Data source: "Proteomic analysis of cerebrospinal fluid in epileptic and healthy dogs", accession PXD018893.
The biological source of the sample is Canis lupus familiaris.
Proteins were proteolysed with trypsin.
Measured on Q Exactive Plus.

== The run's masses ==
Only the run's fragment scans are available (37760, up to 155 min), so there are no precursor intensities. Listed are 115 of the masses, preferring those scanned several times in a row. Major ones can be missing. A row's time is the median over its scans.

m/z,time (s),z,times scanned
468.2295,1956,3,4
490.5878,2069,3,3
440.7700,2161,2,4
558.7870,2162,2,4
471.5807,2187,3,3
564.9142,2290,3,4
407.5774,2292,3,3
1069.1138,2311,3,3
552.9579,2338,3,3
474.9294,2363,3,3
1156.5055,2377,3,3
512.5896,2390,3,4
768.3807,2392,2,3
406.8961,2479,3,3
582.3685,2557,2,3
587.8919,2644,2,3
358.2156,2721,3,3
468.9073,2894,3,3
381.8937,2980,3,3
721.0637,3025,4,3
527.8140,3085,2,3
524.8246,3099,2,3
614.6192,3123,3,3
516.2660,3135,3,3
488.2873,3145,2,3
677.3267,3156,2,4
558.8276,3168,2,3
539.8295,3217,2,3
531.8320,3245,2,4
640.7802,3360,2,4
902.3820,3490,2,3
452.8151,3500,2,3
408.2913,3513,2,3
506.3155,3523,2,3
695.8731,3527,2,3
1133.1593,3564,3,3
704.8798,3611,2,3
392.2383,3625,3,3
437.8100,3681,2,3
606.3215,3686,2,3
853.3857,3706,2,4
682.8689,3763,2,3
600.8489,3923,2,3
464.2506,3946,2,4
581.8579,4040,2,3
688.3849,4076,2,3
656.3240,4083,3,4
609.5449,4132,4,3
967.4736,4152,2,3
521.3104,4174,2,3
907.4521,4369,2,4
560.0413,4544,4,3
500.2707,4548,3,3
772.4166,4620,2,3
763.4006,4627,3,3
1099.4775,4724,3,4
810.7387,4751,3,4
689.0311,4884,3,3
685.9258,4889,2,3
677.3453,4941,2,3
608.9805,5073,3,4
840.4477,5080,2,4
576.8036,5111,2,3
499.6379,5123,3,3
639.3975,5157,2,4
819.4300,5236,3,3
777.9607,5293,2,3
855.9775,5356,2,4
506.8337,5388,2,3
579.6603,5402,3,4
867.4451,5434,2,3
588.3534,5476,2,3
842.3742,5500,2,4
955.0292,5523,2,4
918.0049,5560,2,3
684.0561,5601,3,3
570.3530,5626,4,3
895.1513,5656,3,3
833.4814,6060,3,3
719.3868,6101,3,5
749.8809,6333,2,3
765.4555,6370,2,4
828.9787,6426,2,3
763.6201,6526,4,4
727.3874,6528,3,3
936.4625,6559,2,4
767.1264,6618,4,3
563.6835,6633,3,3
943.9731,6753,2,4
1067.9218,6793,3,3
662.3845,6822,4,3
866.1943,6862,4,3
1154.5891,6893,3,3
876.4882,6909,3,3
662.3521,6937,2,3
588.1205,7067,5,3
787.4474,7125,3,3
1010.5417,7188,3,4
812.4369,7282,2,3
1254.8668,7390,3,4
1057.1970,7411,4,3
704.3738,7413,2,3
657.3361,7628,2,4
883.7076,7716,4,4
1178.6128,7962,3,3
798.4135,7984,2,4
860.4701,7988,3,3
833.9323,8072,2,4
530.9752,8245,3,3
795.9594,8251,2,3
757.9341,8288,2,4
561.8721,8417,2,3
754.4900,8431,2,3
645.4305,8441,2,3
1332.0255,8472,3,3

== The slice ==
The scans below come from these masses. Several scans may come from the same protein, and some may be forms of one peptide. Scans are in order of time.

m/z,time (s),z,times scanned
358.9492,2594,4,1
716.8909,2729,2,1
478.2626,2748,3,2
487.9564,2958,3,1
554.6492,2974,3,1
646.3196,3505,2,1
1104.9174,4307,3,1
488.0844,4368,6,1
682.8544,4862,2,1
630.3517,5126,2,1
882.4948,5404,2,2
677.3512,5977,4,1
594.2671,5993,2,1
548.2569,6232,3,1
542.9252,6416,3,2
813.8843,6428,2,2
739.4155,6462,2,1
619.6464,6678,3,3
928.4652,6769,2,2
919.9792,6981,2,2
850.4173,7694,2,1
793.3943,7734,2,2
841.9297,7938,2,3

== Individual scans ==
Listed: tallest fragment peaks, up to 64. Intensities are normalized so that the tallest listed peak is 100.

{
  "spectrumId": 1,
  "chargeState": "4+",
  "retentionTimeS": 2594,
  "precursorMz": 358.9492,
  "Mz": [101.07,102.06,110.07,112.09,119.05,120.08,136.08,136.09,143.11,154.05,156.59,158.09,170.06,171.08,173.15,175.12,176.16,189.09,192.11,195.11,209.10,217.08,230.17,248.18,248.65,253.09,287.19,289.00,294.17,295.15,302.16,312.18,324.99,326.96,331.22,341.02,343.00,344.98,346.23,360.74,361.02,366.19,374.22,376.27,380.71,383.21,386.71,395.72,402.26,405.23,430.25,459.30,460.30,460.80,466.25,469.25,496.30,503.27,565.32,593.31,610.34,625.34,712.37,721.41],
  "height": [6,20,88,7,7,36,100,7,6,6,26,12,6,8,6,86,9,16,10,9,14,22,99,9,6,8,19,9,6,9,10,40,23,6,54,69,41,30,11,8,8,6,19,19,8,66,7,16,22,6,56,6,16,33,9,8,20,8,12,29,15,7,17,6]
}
Explained peaks: 136.08 [imm Y], 230.17 [cleaved tag], 110.07 [imm H], 175.12 [y1], 383.21 [y3], 312.18 [y2], 156.59 [y2++], 102.06 [a1], 496.30 [y4], 712.37 [y6], 395.72 [b5-H2O++], 158.09 [y1-NH3], 192.11 [y3++], 295.15 [y2-NH3], 469.25 [b6++], 112.09 [imm R-NH3], 625.34 [y5], 248.65 [y4++], 294.17 [y2-H2O], 366.19 [y3-NH3], 721.41 [b4]
Ranking:
* EAYK[TMT6plex]SEIAHR: 99%

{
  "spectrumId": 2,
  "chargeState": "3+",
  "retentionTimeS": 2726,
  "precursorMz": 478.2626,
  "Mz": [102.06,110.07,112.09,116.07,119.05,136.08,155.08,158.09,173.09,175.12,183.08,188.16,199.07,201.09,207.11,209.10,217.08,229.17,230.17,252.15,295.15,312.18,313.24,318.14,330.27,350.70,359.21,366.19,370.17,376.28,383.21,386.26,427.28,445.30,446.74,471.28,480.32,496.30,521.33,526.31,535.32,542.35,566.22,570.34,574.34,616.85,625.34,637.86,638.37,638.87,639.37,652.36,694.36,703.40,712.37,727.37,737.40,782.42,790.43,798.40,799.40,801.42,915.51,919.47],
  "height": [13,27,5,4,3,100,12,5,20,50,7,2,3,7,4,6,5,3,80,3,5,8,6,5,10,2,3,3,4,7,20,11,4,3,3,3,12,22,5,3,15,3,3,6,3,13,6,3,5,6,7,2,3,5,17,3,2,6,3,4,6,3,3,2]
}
Same neutral mass as scan 1, in a different charge state, but 2 min later. The peaks in common include that scan's y1, y2, y3, y4, y5 and y6.
Explained peaks: 136.08 [imm Y], 230.17 [cleaved tag], 175.12 [y1], 110.07 [imm H], 496.30 [y4], 383.21 [y3], 173.09 [a2], 712.37 [y6], 535.32 [y7++], 616.85 [y8++], 102.06 [a1], 312.18 [y2], 183.08 [b2-H2O], 201.09 [b2], 625.34 [y5], 209.10 [AH internal], 158.09 [y1-NH3], 521.33 [YK[TMT6plex] internal], 703.40 [b4-H2O], 217.08 [SE internal], 295.15 [y2-NH3], 112.09 [imm R-NH3], 427.28 [K[TMT6plex]S-H2O internal], 366.19 [y3-NH3], 445.30 [K[TMT6plex]S internal], 574.34 [K[TMT6plex]SE internal], 199.07 [SE-H2O internal], 694.36 [y6-H2O], 526.31 [y7-H2O++], 790.43 [b5-H2O], 919.47 [b6-H2O], 737.40 [YK[TMT6plex]SE internal]
Ranking:
* EAYK[TMT6plex]SEIAHR: 99%

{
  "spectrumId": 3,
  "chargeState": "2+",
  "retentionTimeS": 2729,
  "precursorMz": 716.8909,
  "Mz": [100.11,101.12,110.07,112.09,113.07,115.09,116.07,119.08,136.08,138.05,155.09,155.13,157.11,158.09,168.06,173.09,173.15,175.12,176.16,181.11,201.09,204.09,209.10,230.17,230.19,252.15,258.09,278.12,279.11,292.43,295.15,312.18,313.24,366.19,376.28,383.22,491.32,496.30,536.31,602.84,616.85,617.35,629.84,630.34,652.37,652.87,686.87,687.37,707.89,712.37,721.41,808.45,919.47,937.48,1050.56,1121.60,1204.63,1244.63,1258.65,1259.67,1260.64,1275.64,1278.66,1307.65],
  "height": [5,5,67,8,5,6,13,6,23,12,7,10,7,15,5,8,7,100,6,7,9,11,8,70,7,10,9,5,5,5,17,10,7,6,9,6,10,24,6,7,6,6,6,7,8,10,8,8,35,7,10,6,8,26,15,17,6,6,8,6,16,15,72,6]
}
Same neutral mass as scan 1, in a different charge state, but 2 min later. The peaks in common include scan 1's b4, y1, y2, y3, y4 and y6.
Explained peaks: 175.12 [y1], 230.17 [cleaved tag], 110.07 [imm H], 707.89 [p-H2O++], 937.48 [b6], 496.30 [y4], 136.08 [imm Y], 1121.60 [b8], 295.15 [y2-NH3], 158.09 [y1-NH3], 1050.56 [b7], 652.87 [y9++ iso1], 312.18 [y2], 721.41 [b4], 201.09 [b2], 919.47 [b6-H2O], 112.09 [imm R-NH3], 209.10 [AH internal], 173.09 [a2], 652.37 [y9++], 1258.65 [b9], 181.11 [AH-CO internal], 157.11 [y1-H2O], 712.37 [y6], 630.34 [b9++ iso1], 366.19 [y3-NH3], 617.35 [y8++ iso1], 808.45 [b5], 629.84 [b9++], 616.85 [y8++], 383.22 [y3]
Ranking:
* EAYK[TMT6plex]SEIAHR: 99%

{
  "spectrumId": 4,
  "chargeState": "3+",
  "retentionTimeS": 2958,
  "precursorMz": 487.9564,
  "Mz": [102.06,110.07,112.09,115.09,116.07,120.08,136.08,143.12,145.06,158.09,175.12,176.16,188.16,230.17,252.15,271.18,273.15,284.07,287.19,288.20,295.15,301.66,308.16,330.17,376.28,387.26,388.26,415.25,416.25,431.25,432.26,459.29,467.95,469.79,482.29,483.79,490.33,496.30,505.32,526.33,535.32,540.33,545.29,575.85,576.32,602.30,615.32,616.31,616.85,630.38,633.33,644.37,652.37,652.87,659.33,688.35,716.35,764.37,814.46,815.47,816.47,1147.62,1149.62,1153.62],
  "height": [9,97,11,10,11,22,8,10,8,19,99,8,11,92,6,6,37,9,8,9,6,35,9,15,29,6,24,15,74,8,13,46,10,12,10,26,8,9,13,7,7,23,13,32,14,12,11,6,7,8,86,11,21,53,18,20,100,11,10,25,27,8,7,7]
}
Against scan 1, this peptide measures about 29.08 Da heavier. Recurring here: that scan's y1 and y4. Moved by the same mass, divided by the ion's charge: that scan's b6++ to 483.79 (b4++ here).
Explained peaks: 175.12 [y1], 110.07 [imm H], 230.17 [cleaved tag], 575.85 [b6++], 483.79 [b4++], 540.33 [b5++], 158.09 [y1-NH3], 330.17 [SEI internal], 112.09 [imm R-NH3], 644.37 [b7++], 482.29 [p-NH3+++], 496.30 [y4], 102.06 [imm E], 136.08 [imm Y], 535.32 [y7++], 295.15 [y2-NH3]
Ranking:
* [TMT6plex]-YK[TMT6plex]SEIAHR: 95%

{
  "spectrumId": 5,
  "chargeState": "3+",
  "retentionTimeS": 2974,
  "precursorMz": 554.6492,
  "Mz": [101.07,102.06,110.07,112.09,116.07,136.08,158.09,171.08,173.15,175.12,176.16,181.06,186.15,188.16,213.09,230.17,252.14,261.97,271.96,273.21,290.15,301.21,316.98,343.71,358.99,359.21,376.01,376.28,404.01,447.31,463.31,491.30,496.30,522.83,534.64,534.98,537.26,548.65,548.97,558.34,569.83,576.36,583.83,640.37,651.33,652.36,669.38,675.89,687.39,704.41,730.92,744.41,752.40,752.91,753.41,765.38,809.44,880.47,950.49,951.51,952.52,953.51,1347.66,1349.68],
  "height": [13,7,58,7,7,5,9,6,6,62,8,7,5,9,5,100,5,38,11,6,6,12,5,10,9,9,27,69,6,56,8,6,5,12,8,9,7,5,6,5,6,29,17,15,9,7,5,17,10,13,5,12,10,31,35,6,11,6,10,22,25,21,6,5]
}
Compared with scan 1, this peptide measures about 229.16 Da heavier. Shared peaks include scan 1's y1 and y4. Shifted by that mass, divided by the ion's charge: scan 1's b6++ to 583.83.
Explained peaks: 230.17 [cleaved tag], 175.12 [y1], 110.07 [imm H], 583.83 [b6++], 675.89 [b8++], 640.37 [b7++], 744.41 [b9++], 359.21 [b1], 158.09 [y1-NH3], 102.06 [imm E], 112.09 [imm R-NH3], 652.36 [y9++], 548.97 [p-NH3+++], 496.30 [y4], 136.08 [imm Y], 548.65 [p-H2O+++]
Ranking:
* [TMT6plex]-EAYK[TMT6plex]SEIAHR: 90%

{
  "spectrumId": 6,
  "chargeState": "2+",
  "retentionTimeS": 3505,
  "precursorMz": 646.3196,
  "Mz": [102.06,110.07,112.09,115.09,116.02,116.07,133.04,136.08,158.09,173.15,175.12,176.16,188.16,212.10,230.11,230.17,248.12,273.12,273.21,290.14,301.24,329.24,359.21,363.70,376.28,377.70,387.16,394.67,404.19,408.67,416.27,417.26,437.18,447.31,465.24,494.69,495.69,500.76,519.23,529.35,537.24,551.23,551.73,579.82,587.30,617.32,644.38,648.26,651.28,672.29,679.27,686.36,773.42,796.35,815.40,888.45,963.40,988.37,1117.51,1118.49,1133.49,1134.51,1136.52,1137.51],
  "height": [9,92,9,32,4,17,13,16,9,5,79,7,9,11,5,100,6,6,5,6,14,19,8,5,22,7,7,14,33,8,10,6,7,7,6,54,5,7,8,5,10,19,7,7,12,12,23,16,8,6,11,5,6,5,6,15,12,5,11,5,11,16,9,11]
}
Explained peaks: 230.17 [cleaved tag], 175.12 [y1], 404.19 [y3], 644.38 [b4], 329.24 [b1], 648.26 [y5], 888.45 [b6], 301.24 [a1], 963.40 [y8], 1117.51 [b8], 416.27 [b2], 158.09 [y1-NH3], 102.06 [imm E], 112.09 [imm R-NH3], 519.23 [y4], 387.16 [y3-NH3], 290.14 [y2], 273.12 [y2-NH3], 773.42 [b5], 529.35 [b3]
Ranking:
* [TMT6plex]-VSLDEDNDR: 99%

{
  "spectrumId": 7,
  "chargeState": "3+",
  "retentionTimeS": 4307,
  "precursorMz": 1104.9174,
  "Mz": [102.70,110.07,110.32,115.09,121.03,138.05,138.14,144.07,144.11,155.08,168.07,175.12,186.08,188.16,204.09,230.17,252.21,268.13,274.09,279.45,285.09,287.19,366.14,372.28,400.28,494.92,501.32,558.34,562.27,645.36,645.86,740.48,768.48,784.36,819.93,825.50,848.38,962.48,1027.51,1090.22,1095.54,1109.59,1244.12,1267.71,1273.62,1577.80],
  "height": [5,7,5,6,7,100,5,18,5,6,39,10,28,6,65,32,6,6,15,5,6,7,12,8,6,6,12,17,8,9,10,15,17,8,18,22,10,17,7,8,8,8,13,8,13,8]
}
Explained peaks: nothing assigned
Ranking: no reliable match

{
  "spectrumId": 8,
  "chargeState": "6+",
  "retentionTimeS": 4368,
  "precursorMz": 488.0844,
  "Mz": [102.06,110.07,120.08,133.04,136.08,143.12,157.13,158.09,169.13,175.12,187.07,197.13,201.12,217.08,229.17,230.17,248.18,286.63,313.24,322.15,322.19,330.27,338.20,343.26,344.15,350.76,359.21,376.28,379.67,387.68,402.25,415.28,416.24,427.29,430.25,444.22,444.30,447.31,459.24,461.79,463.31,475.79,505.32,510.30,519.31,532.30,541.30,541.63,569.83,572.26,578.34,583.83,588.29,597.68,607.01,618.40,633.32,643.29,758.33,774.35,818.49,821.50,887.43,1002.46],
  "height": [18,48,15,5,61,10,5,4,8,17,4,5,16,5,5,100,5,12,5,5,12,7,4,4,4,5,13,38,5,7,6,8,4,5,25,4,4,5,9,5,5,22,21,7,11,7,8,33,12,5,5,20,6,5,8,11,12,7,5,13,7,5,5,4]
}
Relative to scan 5, the neutral mass is about 1261.54 Da heavier. Recurring here: that scan's b1, b6++ and y1.
Explained peaks: 230.17 [cleaved tag], 136.08 [imm Y], 110.07 [imm H], 430.25 [b2], 475.79 [b4++], 583.83 [b6++], 102.06 [imm E], 175.12 [y1], 120.08 [imm F], 359.21 [b1], 774.35 [y6], 322.19 [y2], 519.31 [b5++], 459.24 [y3], 510.30 [b5-H2O++], 387.68 [y6++], 588.29 [y4], 402.25 [a2], 217.08 [SE internal], 887.43 [y7], 572.26 [HRYN[Deamidated] internal], 444.22 [y7++], 1002.46 [y8], 344.15 [N[Deamidated]DL internal], 158.09 [y1-NH3], 187.07 [GE internal]
Ranking:
* [TMT6plex]-EAYK[TMT6plex]SEIAHRYN[Deamidated]DLGEEHFR: 85%
* other: 15%

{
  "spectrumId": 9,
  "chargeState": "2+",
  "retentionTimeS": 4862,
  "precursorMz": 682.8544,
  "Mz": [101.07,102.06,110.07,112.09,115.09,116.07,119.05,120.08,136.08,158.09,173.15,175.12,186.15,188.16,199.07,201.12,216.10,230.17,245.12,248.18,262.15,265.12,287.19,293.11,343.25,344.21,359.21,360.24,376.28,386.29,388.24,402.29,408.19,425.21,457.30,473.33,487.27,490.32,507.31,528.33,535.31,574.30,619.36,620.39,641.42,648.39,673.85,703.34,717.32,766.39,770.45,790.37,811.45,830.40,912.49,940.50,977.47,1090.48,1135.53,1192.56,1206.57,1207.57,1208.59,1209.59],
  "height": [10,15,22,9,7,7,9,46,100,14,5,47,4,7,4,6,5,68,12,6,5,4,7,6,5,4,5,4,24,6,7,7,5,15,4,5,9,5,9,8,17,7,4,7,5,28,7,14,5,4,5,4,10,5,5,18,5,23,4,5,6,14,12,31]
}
Explained peaks: 136.08 [imm Y], 230.17 [cleaved tag], 175.12 [y1], 120.08 [imm F], 648.39 [b4], 940.50 [b6], 535.31 [b3], 102.06 [imm E], 425.21 [y3], 158.09 [y1-NH3], 245.12 [y2-NH3], 811.45 [b5], 507.31 [a3], 112.09 [imm R-NH3], 673.85 [p-H2O++], 388.24 [b2], 287.19 [b1], 620.39 [a4], 293.11 [YE internal], 830.40 [y6], 717.32 [y5], 977.47 [y7], 262.15 [y2], 408.19 [y3-NH3], 912.49 [a6], 265.12 [YE-CO internal], 360.24 [a2]
Ranking:
* [TMT6plex]-GTFLYEYSR: 99%

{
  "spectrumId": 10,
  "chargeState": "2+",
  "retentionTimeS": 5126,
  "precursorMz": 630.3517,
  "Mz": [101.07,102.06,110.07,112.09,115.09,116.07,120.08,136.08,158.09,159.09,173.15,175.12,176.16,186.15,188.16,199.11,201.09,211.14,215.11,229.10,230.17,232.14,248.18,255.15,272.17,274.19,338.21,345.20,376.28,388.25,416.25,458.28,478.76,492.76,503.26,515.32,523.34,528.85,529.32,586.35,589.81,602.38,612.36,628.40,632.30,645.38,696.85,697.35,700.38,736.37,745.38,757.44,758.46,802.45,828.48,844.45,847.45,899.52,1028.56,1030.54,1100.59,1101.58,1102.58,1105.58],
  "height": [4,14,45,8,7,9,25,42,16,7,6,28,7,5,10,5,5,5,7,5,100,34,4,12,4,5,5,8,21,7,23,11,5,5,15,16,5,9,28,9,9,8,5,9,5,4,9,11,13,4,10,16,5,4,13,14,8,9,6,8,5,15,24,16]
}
Explained peaks: 230.17 [cleaved tag], 232.14 [y2], 175.12 [y1], 416.25 [b1], 158.09 [y1-NH3], 515.32 [b2], 757.44 [b4], 503.26 [y5], 102.06 [imm E], 844.45 [y8], 828.48 [b5], 745.38 [y7], 628.40 [b3], 899.52 [b6], 112.09 [imm R-NH3], 388.25 [a1], 215.11 [y2-NH3], 159.09 [imm W], 1028.56 [b7], 632.30 [y6]
Ranking:
* [TMT6plex]-WVIEAAEGR: 99%

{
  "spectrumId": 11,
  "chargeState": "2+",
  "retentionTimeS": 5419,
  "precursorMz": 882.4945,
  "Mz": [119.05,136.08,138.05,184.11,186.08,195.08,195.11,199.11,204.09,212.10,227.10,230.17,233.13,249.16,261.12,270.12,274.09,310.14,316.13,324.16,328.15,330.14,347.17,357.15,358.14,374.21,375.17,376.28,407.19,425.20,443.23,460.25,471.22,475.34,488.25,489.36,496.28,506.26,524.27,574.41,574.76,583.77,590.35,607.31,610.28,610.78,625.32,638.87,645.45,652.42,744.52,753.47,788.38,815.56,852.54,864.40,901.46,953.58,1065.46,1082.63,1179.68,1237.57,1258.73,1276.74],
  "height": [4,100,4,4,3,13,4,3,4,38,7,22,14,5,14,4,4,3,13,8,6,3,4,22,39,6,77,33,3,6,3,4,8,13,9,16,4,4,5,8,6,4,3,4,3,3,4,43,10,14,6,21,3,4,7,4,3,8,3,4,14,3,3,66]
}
Explained peaks: nothing assigned
Ranking: no peptide assigned

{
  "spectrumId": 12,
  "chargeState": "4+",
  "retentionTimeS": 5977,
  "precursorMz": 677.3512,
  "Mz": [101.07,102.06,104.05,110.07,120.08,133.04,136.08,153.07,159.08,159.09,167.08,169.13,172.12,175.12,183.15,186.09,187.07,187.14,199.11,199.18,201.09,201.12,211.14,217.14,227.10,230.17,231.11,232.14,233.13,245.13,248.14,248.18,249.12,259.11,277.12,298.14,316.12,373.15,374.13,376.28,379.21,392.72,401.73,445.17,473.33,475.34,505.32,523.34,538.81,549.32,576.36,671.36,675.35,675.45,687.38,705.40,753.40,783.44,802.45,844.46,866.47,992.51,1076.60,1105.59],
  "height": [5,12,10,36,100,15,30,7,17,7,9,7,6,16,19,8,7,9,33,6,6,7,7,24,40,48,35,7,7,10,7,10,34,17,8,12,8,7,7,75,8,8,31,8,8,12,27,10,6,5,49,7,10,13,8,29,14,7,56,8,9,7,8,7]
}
Explained peaks: nothing assigned
Ranking: no confident match

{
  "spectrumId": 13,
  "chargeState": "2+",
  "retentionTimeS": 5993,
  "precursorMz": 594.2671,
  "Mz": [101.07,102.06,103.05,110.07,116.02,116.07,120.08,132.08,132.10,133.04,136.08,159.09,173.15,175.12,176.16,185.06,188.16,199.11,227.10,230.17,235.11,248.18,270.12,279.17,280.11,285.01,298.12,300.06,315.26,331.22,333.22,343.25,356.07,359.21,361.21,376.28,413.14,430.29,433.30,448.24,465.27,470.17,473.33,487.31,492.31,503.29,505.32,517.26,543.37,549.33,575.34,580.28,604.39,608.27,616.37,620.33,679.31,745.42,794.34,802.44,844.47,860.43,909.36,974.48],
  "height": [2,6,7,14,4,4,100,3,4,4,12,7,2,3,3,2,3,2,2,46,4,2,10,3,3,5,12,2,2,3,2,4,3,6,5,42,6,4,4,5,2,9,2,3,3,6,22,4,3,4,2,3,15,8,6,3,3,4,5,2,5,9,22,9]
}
Explained peaks: 120.08 [imm F], 230.17 [cleaved tag], 909.36 [b6], 608.27 [b3], 794.34 [b5], 361.21 [b1], 448.24 [b2], 133.04 [imm C(cam)], 132.10 [y1], 679.31 [b4], 580.28 [a3], 279.17 [y2], 333.22 [a1]
Ranking:
* [TMT6plex]-MSC[Carbamidomethyl]ADDFL: 85%
* other: 15%

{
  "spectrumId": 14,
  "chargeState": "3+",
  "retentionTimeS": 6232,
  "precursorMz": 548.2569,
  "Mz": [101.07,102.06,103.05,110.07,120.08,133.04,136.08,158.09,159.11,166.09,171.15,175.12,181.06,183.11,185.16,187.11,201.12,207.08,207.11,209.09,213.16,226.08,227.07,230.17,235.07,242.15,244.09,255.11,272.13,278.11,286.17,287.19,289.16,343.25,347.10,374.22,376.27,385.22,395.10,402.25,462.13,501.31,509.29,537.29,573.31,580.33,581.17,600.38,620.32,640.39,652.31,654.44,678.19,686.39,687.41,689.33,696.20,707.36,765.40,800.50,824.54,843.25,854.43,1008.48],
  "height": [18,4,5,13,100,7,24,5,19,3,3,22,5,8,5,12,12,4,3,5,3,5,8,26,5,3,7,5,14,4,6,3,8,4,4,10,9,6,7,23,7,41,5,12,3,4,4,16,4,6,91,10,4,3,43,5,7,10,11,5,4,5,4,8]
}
Explained peaks: 120.08 [imm F], 687.41 [y6], 501.31 [y4], 402.25 [y3], 175.12 [y1], 159.11 [SV-CO internal], 600.38 [y5], 272.13 [y2-NH3], 187.11 [SV internal], 201.12 [LS internal], 289.16 [y2], 183.11 [LS-H2O internal], 696.20 [b6], 395.10 [b3], 462.13 [C[Carbamidomethyl]ADD internal], 133.04 [imm C(cam)], 385.22 [y3-NH3], 286.17 [SVV internal], 235.07 [b2], 800.50 [y7], 185.16 [VL-CO internal], 158.09 [y1-NH3], 347.10 [C[Carbamidomethyl]AD internal], 581.17 [b5], 207.08 [a2], 678.19 [b6-H2O], 213.16 [VL internal]
Ranking:
* M[Oxidation]SC[Carbamidomethyl]ADDFLSVVLNR: 99%

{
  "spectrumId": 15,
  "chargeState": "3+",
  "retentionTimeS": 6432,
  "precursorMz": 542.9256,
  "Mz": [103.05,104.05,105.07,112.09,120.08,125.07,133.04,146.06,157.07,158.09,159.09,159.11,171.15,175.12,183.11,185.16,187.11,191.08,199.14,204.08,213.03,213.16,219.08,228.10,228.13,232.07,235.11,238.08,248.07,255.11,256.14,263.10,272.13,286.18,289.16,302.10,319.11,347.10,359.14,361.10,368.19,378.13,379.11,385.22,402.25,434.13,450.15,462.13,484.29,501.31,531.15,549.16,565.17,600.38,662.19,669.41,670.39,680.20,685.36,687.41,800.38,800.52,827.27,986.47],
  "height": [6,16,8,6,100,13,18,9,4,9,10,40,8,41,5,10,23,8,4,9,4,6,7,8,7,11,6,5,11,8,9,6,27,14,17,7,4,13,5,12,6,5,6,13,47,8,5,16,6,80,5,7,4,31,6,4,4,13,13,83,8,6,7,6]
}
Relative to scan 14, the neutral mass is about 15.99 Da lighter. Shared peaks include that scan's y1, y2, y3, y4, y5 and y6. Moved by the same mass: scan 14's b2 to 219.08, b3 to 379.11, b5 to 565.17, b6 to 680.20.
Explained peaks: 120.08 [imm F], 687.41 [y6], 501.31 [y4], 402.25 [y3], 175.12 [y1], 159.11 [SV-CO internal], 600.38 [y5], 272.13 [y2-NH3], 187.11 [SV internal], 133.04 [imm C(cam)], 289.16 [y2], 462.13 [C[Carbamidomethyl]ADD internal], 104.05 [imm M], 286.18 [SVV internal], 347.10 [C[Carbamidomethyl]AD internal], 680.20 [b6], 385.22 [y3-NH3], 361.10 [b3-H2O], 248.07 [SC[Carbamidomethyl] internal], 232.07 [C[Carbamidomethyl]A internal], 185.16 [VL-CO internal], 158.09 [y1-NH3], 204.08 [C[Carbamidomethyl]A-CO internal], 191.08 [a2], 434.13 [SC[Carbamidomethyl]AD internal], 171.15 [VV-CO internal], 219.08 [b2], 302.10 [ADD internal], 228.13 [LN internal], 827.27 [b7], 235.11 [DF-CO internal], 213.16 [VL internal], 379.11 [b3], 484.29 [y4-NH3], 263.10 [DF internal], 112.09 [imm R-NH3], 662.19 [b6-H2O], 450.15 [b4], 378.13 [DDF internal], 565.17 [b5], 670.39 [y6-NH3], 199.14 [VV internal], 319.11 [SC[Carbamidomethyl]A internal], 669.41 [y6-H2O]
Ranking:
* MSC[Carbamidomethyl]ADDFLSVVLNR: 99%

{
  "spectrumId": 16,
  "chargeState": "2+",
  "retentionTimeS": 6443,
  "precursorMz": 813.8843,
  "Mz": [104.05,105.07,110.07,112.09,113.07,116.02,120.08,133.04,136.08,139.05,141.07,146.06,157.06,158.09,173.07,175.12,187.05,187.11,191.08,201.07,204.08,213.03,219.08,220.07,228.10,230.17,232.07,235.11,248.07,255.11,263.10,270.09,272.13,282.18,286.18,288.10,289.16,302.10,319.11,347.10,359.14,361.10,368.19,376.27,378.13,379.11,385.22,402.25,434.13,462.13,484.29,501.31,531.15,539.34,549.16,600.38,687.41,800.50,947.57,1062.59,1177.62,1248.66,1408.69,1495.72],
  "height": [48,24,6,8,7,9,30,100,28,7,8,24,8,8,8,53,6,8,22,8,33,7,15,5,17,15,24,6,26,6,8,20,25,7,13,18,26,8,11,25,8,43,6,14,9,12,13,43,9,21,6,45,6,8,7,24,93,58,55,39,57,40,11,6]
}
The same neutral mass as scan 15, in a different charge state and at about the same time. Recurring here: scan 15's b2, b3, y1, y2, y3, y4, y5 and y6.
Explained peaks: 133.04 [imm C(cam)], 687.41 [y6], 800.50 [y7], 1177.62 [y10], 947.57 [y8], 175.12 [y1], 104.05 [imm M], 501.31 [y4], 361.10 [b3-H2O], 402.25 [y3], 1248.66 [y11], 1062.59 [y9], 204.08 [C[Carbamidomethyl]A-CO internal], 120.08 [imm F], 289.16 [y2], 248.07 [SC[Carbamidomethyl] internal], 272.13 [y2-NH3], 347.10 [C[Carbamidomethyl]AD internal], 600.38 [y5], 232.07 [C[Carbamidomethyl]A internal], 191.08 [a2], 462.13 [C[Carbamidomethyl]ADD internal], 219.08 [b2], 286.18 [SVV internal], 385.22 [y3-NH3], 379.11 [b3], 319.11 [SC[Carbamidomethyl]A internal], 1408.69 [y12], 378.13 [DDF internal], 434.13 [SC[Carbamidomethyl]AD internal], 158.09 [y1-NH3], 187.11 [SV internal], 263.10 [DF internal], 201.07 [b2-H2O], 302.10 [ADD internal], 112.09 [imm R-NH3], 235.11 [DF-CO internal], 484.29 [y4-NH3], 1495.72 [y13], 220.07 [SC[Carbamidomethyl]-CO internal]
Ranking:
* MSC[Carbamidomethyl]ADDFLSVVLNR: 99%

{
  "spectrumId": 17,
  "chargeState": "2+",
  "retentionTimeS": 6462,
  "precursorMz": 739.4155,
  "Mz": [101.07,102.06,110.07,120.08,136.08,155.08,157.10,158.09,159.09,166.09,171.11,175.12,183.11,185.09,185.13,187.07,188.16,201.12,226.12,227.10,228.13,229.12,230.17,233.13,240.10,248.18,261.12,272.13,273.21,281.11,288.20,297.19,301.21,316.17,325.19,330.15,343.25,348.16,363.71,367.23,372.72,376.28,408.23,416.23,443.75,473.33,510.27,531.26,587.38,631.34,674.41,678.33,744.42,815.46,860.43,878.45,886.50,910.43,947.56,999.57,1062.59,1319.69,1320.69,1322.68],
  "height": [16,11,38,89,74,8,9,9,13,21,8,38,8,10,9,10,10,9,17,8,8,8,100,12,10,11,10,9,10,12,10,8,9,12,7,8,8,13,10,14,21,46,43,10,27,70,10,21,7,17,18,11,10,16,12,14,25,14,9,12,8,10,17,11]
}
Compared with scan 16, the neutral mass is about 148.94 Da lighter. Shared peaks include that scan's y1, y8 and y9.
Explained peaks: 230.17 [cleaved tag], 120.08 [imm F], 175.12 [y1], 531.26 [b3], 860.43 [b6-H2O], 678.33 [b4], 273.21 [a1], 416.23 [b2], 158.09 [y1-NH3], 947.56 [y8], 272.13 [y2-NH3], 301.21 [b1], 1062.59 [y9]
Ranking:
* [TMT6plex]-ADDFLSVVLNR: 85%
* other: 15%

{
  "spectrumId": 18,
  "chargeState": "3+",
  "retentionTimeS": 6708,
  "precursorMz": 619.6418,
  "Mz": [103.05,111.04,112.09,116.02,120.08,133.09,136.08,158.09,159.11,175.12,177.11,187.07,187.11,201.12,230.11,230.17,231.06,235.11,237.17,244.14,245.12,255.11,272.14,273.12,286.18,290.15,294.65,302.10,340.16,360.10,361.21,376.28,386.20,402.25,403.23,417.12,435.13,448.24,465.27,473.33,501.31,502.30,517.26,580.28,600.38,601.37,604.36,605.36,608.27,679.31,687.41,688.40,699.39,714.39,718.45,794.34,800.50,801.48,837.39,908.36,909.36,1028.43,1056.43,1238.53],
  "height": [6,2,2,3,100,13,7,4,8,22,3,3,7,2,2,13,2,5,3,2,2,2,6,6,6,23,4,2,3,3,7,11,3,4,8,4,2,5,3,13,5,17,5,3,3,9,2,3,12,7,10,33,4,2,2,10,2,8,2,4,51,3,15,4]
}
Compared with scan 13, this peptide measures about 669.38 Da heavier. Shared peaks include scan 13's b1, b2, b3, b4, b5 and b6. Shifted by that mass: that scan's y1 to 801.48 (y7 here).
Explained peaks: 120.08 [imm F], 909.36 [b6], 688.40 [y6], 290.15 [y2], 175.12 [y1], 502.30 [y4], 1056.43 [b7], 230.17 [cleaved tag], 608.27 [b3], 794.34 [b5], 601.37 [y5], 159.11 [SV-CO internal], 801.48 [y7], 403.23 [y3], 679.31 [b4], 187.11 [SV internal], 361.21 [b1], 272.14 [y2-H2O], 273.12 [y2-NH3], 286.18 [SVV internal], 448.24 [b2], 158.09 [y1-NH3], 1238.53 [b9-H2O], 386.20 [y3-NH3], 187.07 [AD internal], 1028.43 [a7], 580.28 [a3], 302.10 [ADD internal], 231.06 [DD internal], 112.09 [imm R-NH3], 201.12 [LS internal]
Ranking:
* [TMT6plex]-MSC[Carbamidomethyl]ADDFLSVVLN[Deamidated]R: 99%

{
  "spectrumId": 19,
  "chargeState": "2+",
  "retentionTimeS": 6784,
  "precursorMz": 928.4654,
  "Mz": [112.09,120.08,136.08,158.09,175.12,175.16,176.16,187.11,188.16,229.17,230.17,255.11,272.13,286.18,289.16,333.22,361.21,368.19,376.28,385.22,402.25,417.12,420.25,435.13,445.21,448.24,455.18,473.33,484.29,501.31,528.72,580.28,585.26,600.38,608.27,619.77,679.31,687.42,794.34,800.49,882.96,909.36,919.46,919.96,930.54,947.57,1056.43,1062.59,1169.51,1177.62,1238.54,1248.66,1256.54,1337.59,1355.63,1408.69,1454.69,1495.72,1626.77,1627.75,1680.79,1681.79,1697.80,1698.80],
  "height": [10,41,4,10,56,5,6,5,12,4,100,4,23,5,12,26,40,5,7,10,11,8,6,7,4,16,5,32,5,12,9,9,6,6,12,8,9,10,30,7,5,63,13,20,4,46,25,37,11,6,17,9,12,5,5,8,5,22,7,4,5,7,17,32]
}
Compared with scan 15, this peptide measures about 229.16 Da heavier. Shared peaks include scan 15's y1, y2, y3, y4, y5 and y6. Shifted by that mass: scan 15's b2 to 448.24, b3 to 608.27, b4 to 679.31, b5 to 794.34, b6 to 909.36.
Explained peaks: 230.17 [cleaved tag], 909.36 [b6], 175.12 [y1], 947.57 [y8], 120.08 [imm F], 361.21 [b1], 1062.59 [y9], 794.34 [b5], 333.22 [a1], 1056.43 [b7], 272.13 [y2-NH3], 1495.72 [y13], 919.96 [p-NH3++], 1238.54 [b9-H2O], 448.24 [b2], 919.46 [p-H2O++], 289.16 [y2], 608.27 [b3], 501.31 [y4], 1256.54 [b9], 402.25 [y3], 1169.51 [b8], 385.22 [y3-NH3], 158.09 [y1-NH3], 687.42 [y6], 112.09 [imm R-NH3], 1248.66 [y11], 580.28 [a3], 679.31 [b4], 1408.69 [y12], 800.49 [y7], 600.38 [y5], 1177.62 [y10], 420.25 [a2], 1355.63 [b10], 1454.69 [b11], 484.29 [y4-NH3], 286.18 [SVV internal], 187.11 [SV internal], 1337.59 [b10-H2O], 930.54 [y8-NH3]
Ranking:
* [TMT6plex]-MSC[Carbamidomethyl]ADDFLSVVLNR: 99%

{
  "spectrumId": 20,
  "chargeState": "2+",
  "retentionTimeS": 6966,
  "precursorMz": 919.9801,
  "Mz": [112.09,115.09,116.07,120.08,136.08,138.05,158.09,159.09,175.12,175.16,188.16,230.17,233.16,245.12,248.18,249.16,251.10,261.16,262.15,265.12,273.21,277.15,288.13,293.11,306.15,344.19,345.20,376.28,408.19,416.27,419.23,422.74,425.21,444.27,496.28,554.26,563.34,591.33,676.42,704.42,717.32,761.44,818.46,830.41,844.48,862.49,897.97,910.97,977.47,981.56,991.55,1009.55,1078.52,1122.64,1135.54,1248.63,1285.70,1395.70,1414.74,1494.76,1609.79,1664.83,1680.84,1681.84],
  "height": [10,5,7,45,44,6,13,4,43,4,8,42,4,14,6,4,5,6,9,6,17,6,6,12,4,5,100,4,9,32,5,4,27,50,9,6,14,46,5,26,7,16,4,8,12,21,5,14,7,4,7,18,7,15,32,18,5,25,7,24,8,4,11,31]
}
Compared with scan 9, the neutral mass is about 474.25 Da heavier. Recurring here: scan 9's y1, y2, y3, y5, y6 and y7. Shifted by that mass: scan 9's b1 to 761.44 (b5 here), b2 to 862.49 (b6 here), b3 to 1009.55 (b7 here), b4 to 1122.64 (b8 here), b5 to 1285.70 (b9 here).
Explained peaks: 345.20 [b1], 444.27 [b2], 591.33 [b3], 120.08 [imm F], 136.08 [imm Y], 175.12 [y1], 230.17 [cleaved tag], 1135.54 [y9], 416.27 [a2], 425.21 [y3], 704.42 [b4], 1395.70 [y11], 1494.76 [y12], 862.49 [b6], 1009.55 [b7], 1248.63 [y10], 761.44 [b5], 1122.64 [b8], 245.12 [y2-NH3], 563.34 [a3], 910.97 [p-H2O++], 158.09 [y1-NH3], 293.11 [YE internal], 844.48 [b6-H2O], 112.09 [imm R-NH3], 408.19 [y3-NH3], 262.15 [y2], 830.41 [y6], 977.47 [y7], 1414.74 [b10], 991.55 [b7-H2O], 1078.52 [y8], 717.32 [y5], 288.13 [GTF-H2O internal], 265.12 [YE-CO internal], 277.15 [LY internal], 261.16 [FL internal], 554.26 [y4], 676.42 [a4], 1285.70 [b9], 419.23 [FLGT internal], 251.10 [YS internal], 306.15 [GTF internal], 233.16 [FL-CO internal], 249.16 [LY-CO internal], 1664.83 [b12], 981.56 [a7]
Ranking:
* [TMT6plex]-DVFLGTFLYEYSR: 99%

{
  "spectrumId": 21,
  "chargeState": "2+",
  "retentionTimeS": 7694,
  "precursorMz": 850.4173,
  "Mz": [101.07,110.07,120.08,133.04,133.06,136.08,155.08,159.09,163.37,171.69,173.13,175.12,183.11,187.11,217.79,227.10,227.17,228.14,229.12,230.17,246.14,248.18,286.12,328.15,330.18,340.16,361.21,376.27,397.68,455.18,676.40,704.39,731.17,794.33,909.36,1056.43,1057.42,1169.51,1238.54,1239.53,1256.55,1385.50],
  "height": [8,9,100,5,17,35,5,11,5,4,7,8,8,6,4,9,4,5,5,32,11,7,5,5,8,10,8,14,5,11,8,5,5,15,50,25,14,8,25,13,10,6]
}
Against scan 19, the neutral mass is about 156.10 Da lighter. Shared peaks include that scan's b1, b5, b6, b7, b8 and b9. Moved by the same mass: scan 19's y2 to 133.06 (y1 here), y3 to 246.14 (y2 here).
Explained peaks: 120.08 [imm F], 909.36 [b6], 230.17 [cleaved tag], 1238.54 [b9-H2O], 1056.43 [b7], 133.06 [y1], 794.33 [b5], 246.14 [y2], 1256.55 [b9], 1169.51 [b8], 361.21 [b1], 187.11 [SV internal], 228.14 [y2-H2O], 229.12 [y2-NH3], 133.04 [imm C(cam)]
Ranking:
* [TMT6plex]-MSC[Carbamidomethyl]ADDFLSVVLN: 99%

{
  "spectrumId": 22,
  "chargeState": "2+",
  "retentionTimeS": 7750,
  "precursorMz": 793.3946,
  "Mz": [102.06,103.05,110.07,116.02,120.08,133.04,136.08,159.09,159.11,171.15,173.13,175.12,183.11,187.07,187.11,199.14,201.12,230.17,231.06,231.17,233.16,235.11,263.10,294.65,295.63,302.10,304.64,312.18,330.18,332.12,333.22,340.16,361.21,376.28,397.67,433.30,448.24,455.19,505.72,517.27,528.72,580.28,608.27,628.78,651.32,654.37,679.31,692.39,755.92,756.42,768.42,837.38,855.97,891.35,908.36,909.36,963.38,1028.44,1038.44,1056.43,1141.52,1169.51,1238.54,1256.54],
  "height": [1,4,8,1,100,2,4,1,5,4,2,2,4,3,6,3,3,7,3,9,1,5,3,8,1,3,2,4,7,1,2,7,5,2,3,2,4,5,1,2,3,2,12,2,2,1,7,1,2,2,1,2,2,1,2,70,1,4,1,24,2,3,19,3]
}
Against scan 21, this peptide measures about 114.05 Da lighter. Recurring here: that scan's b1, b6, b7, b8 and b9.
Explained peaks: 120.08 [imm F], 909.36 [b6], 1056.43 [b7], 1238.54 [b9-H2O], 608.27 [b3], 231.17 [y2], 679.31 [b4], 230.17 [cleaved tag], 187.11 [SV internal], 361.21 [b1], 235.11 [DF-CO internal], 159.11 [SV-CO internal], 183.11 [LS-H2O internal], 171.15 [VV-CO internal], 448.24 [b2], 1028.44 [a7], 1169.51 [b8], 231.06 [DD internal], 201.12 [LS internal], 1256.54 [b9], 302.10 [ADD internal], 187.07 [AD internal], 199.14 [VV internal], 263.10 [DF internal], 133.04 [imm C(cam)], 333.22 [a1], 173.13 [LS-CO internal], 651.32 [a4], 580.28 [a3], 1141.52 [a8], 891.35 [b6-H2O]
Ranking:
* [TMT6plex]-MSC[Carbamidomethyl]ADDFLSVVL: 99%

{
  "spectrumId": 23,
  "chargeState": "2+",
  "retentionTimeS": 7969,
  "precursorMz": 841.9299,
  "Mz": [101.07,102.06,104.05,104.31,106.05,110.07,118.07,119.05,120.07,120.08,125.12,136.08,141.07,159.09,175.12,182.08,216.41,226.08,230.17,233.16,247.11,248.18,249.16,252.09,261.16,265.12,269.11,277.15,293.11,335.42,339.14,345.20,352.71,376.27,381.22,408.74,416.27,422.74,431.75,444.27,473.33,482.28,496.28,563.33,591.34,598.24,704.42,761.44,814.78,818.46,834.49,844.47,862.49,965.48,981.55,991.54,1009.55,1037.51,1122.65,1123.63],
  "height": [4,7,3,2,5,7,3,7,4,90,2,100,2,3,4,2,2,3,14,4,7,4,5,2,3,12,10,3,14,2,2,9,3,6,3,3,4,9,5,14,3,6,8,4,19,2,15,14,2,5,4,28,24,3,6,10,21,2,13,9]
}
Against scan 20, this peptide measures about 156.10 Da lighter. The peaks in common include that scan's b1, b2, b3, b4, b5, b6, b7 and b8. Shifted by that mass: scan 20's y2 to 106.05 (y1 here), y3 to 269.11 (y2 here).
Explained peaks: 136.08 [imm Y], 120.08 [imm F], 844.47 [b6-H2O], 862.49 [b6], 1009.55 [b7], 591.34 [b3], 704.42 [b4], 761.44 [b5], 230.17 [cleaved tag], 444.27 [b2], 293.11 [YE internal], 1122.65 [b8], 265.12 [YE-CO internal], 991.54 [b7-H2O], 269.11 [y2], 345.20 [b1], 102.06 [imm E], 249.16 [LY-CO internal], 106.05 [y1], 834.49 [a6], 416.27 [a2], 563.33 [a3], 277.15 [LY internal]
Ranking:
* [TMT6plex]-DVFLGTFLYEYS: 99%

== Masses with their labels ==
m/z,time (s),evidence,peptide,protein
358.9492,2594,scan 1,EAYK[TMT6plex]SEIAHR,ALB
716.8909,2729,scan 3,EAYK[TMT6plex]SEIAHR,ALB
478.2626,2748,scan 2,EAYK[TMT6plex]SEIAHR,ALB
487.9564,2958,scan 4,[TMT6plex]-YK[TMT6plex]SEIAHR,ALB
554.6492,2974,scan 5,[TMT6plex]-EAYK[TMT6plex]SEIAHR,ALB
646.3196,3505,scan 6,[TMT6plex]-VSLDEDNDR,Seizure 6-like protein 2 (A0A8C0M1Q0)
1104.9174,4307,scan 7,unlabelled,-
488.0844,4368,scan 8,[TMT6plex]-EAYK[TMT6plex]SEIAHRYN[Deamidated]DLGEEHFR,ALB
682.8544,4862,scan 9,[TMT6plex]-GTFLYEYSR,a variant or close relative of ALB
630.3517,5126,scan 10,[TMT6plex]-WVIEAAEGR,Seizure 6-like protein 2 (A0A8C0M1Q0)
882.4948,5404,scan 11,unlabelled,-
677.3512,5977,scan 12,unlabelled,-
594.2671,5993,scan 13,[TMT6plex]-MSC[Carbamidomethyl]ADDFL,a variant or close relative of ALB
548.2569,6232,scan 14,M[Oxidation]SC[Carbamidomethyl]ADDFLSVVLNR,a variant or close relative of ALB
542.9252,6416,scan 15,MSC[Carbamidomethyl]ADDFLSVVLNR,a variant or close relative of ALB
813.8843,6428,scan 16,MSC[Carbamidomethyl]ADDFLSVVLNR,a variant or close relative of ALB
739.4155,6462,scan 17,[TMT6plex]-ADDFLSVVLNR,a variant or close relative of ALB
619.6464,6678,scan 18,[TMT6plex]-MSC[Carbamidomethyl]ADDFLSVVLN[Deamidated]R,a variant or close relative of ALB
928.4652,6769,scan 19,[TMT6plex]-MSC[Carbamidomethyl]ADDFLSVVLNR,a variant or close relative of ALB
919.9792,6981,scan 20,[TMT6plex]-DVFLGTFLYEYSR,a variant or close relative of ALB
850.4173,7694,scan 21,[TMT6plex]-MSC[Carbamidomethyl]ADDFLSVVLN,a variant or close relative of ALB
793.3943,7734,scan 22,[TMT6plex]-MSC[Carbamidomethyl]ADDFLSVVL,a variant or close relative of ALB
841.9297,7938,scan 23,[TMT6plex]-DVFLGTFLYEYS,a variant or close relative of ALB

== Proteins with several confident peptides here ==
- Scans 1, 2, 3, 4, 5, 8, 9, 13, 14, 15, 16, 17, 18, 19, 20, 21, 22 and 23: 11 peptides of Albumin (ALB, P49822) or of its close relatives.
- Scans 6 and 10: 2 peptides of Seizure 6-like protein 2 (A0A8C0M1Q0). These scans cover residues 378-386 and 395-403 of its 976 residues.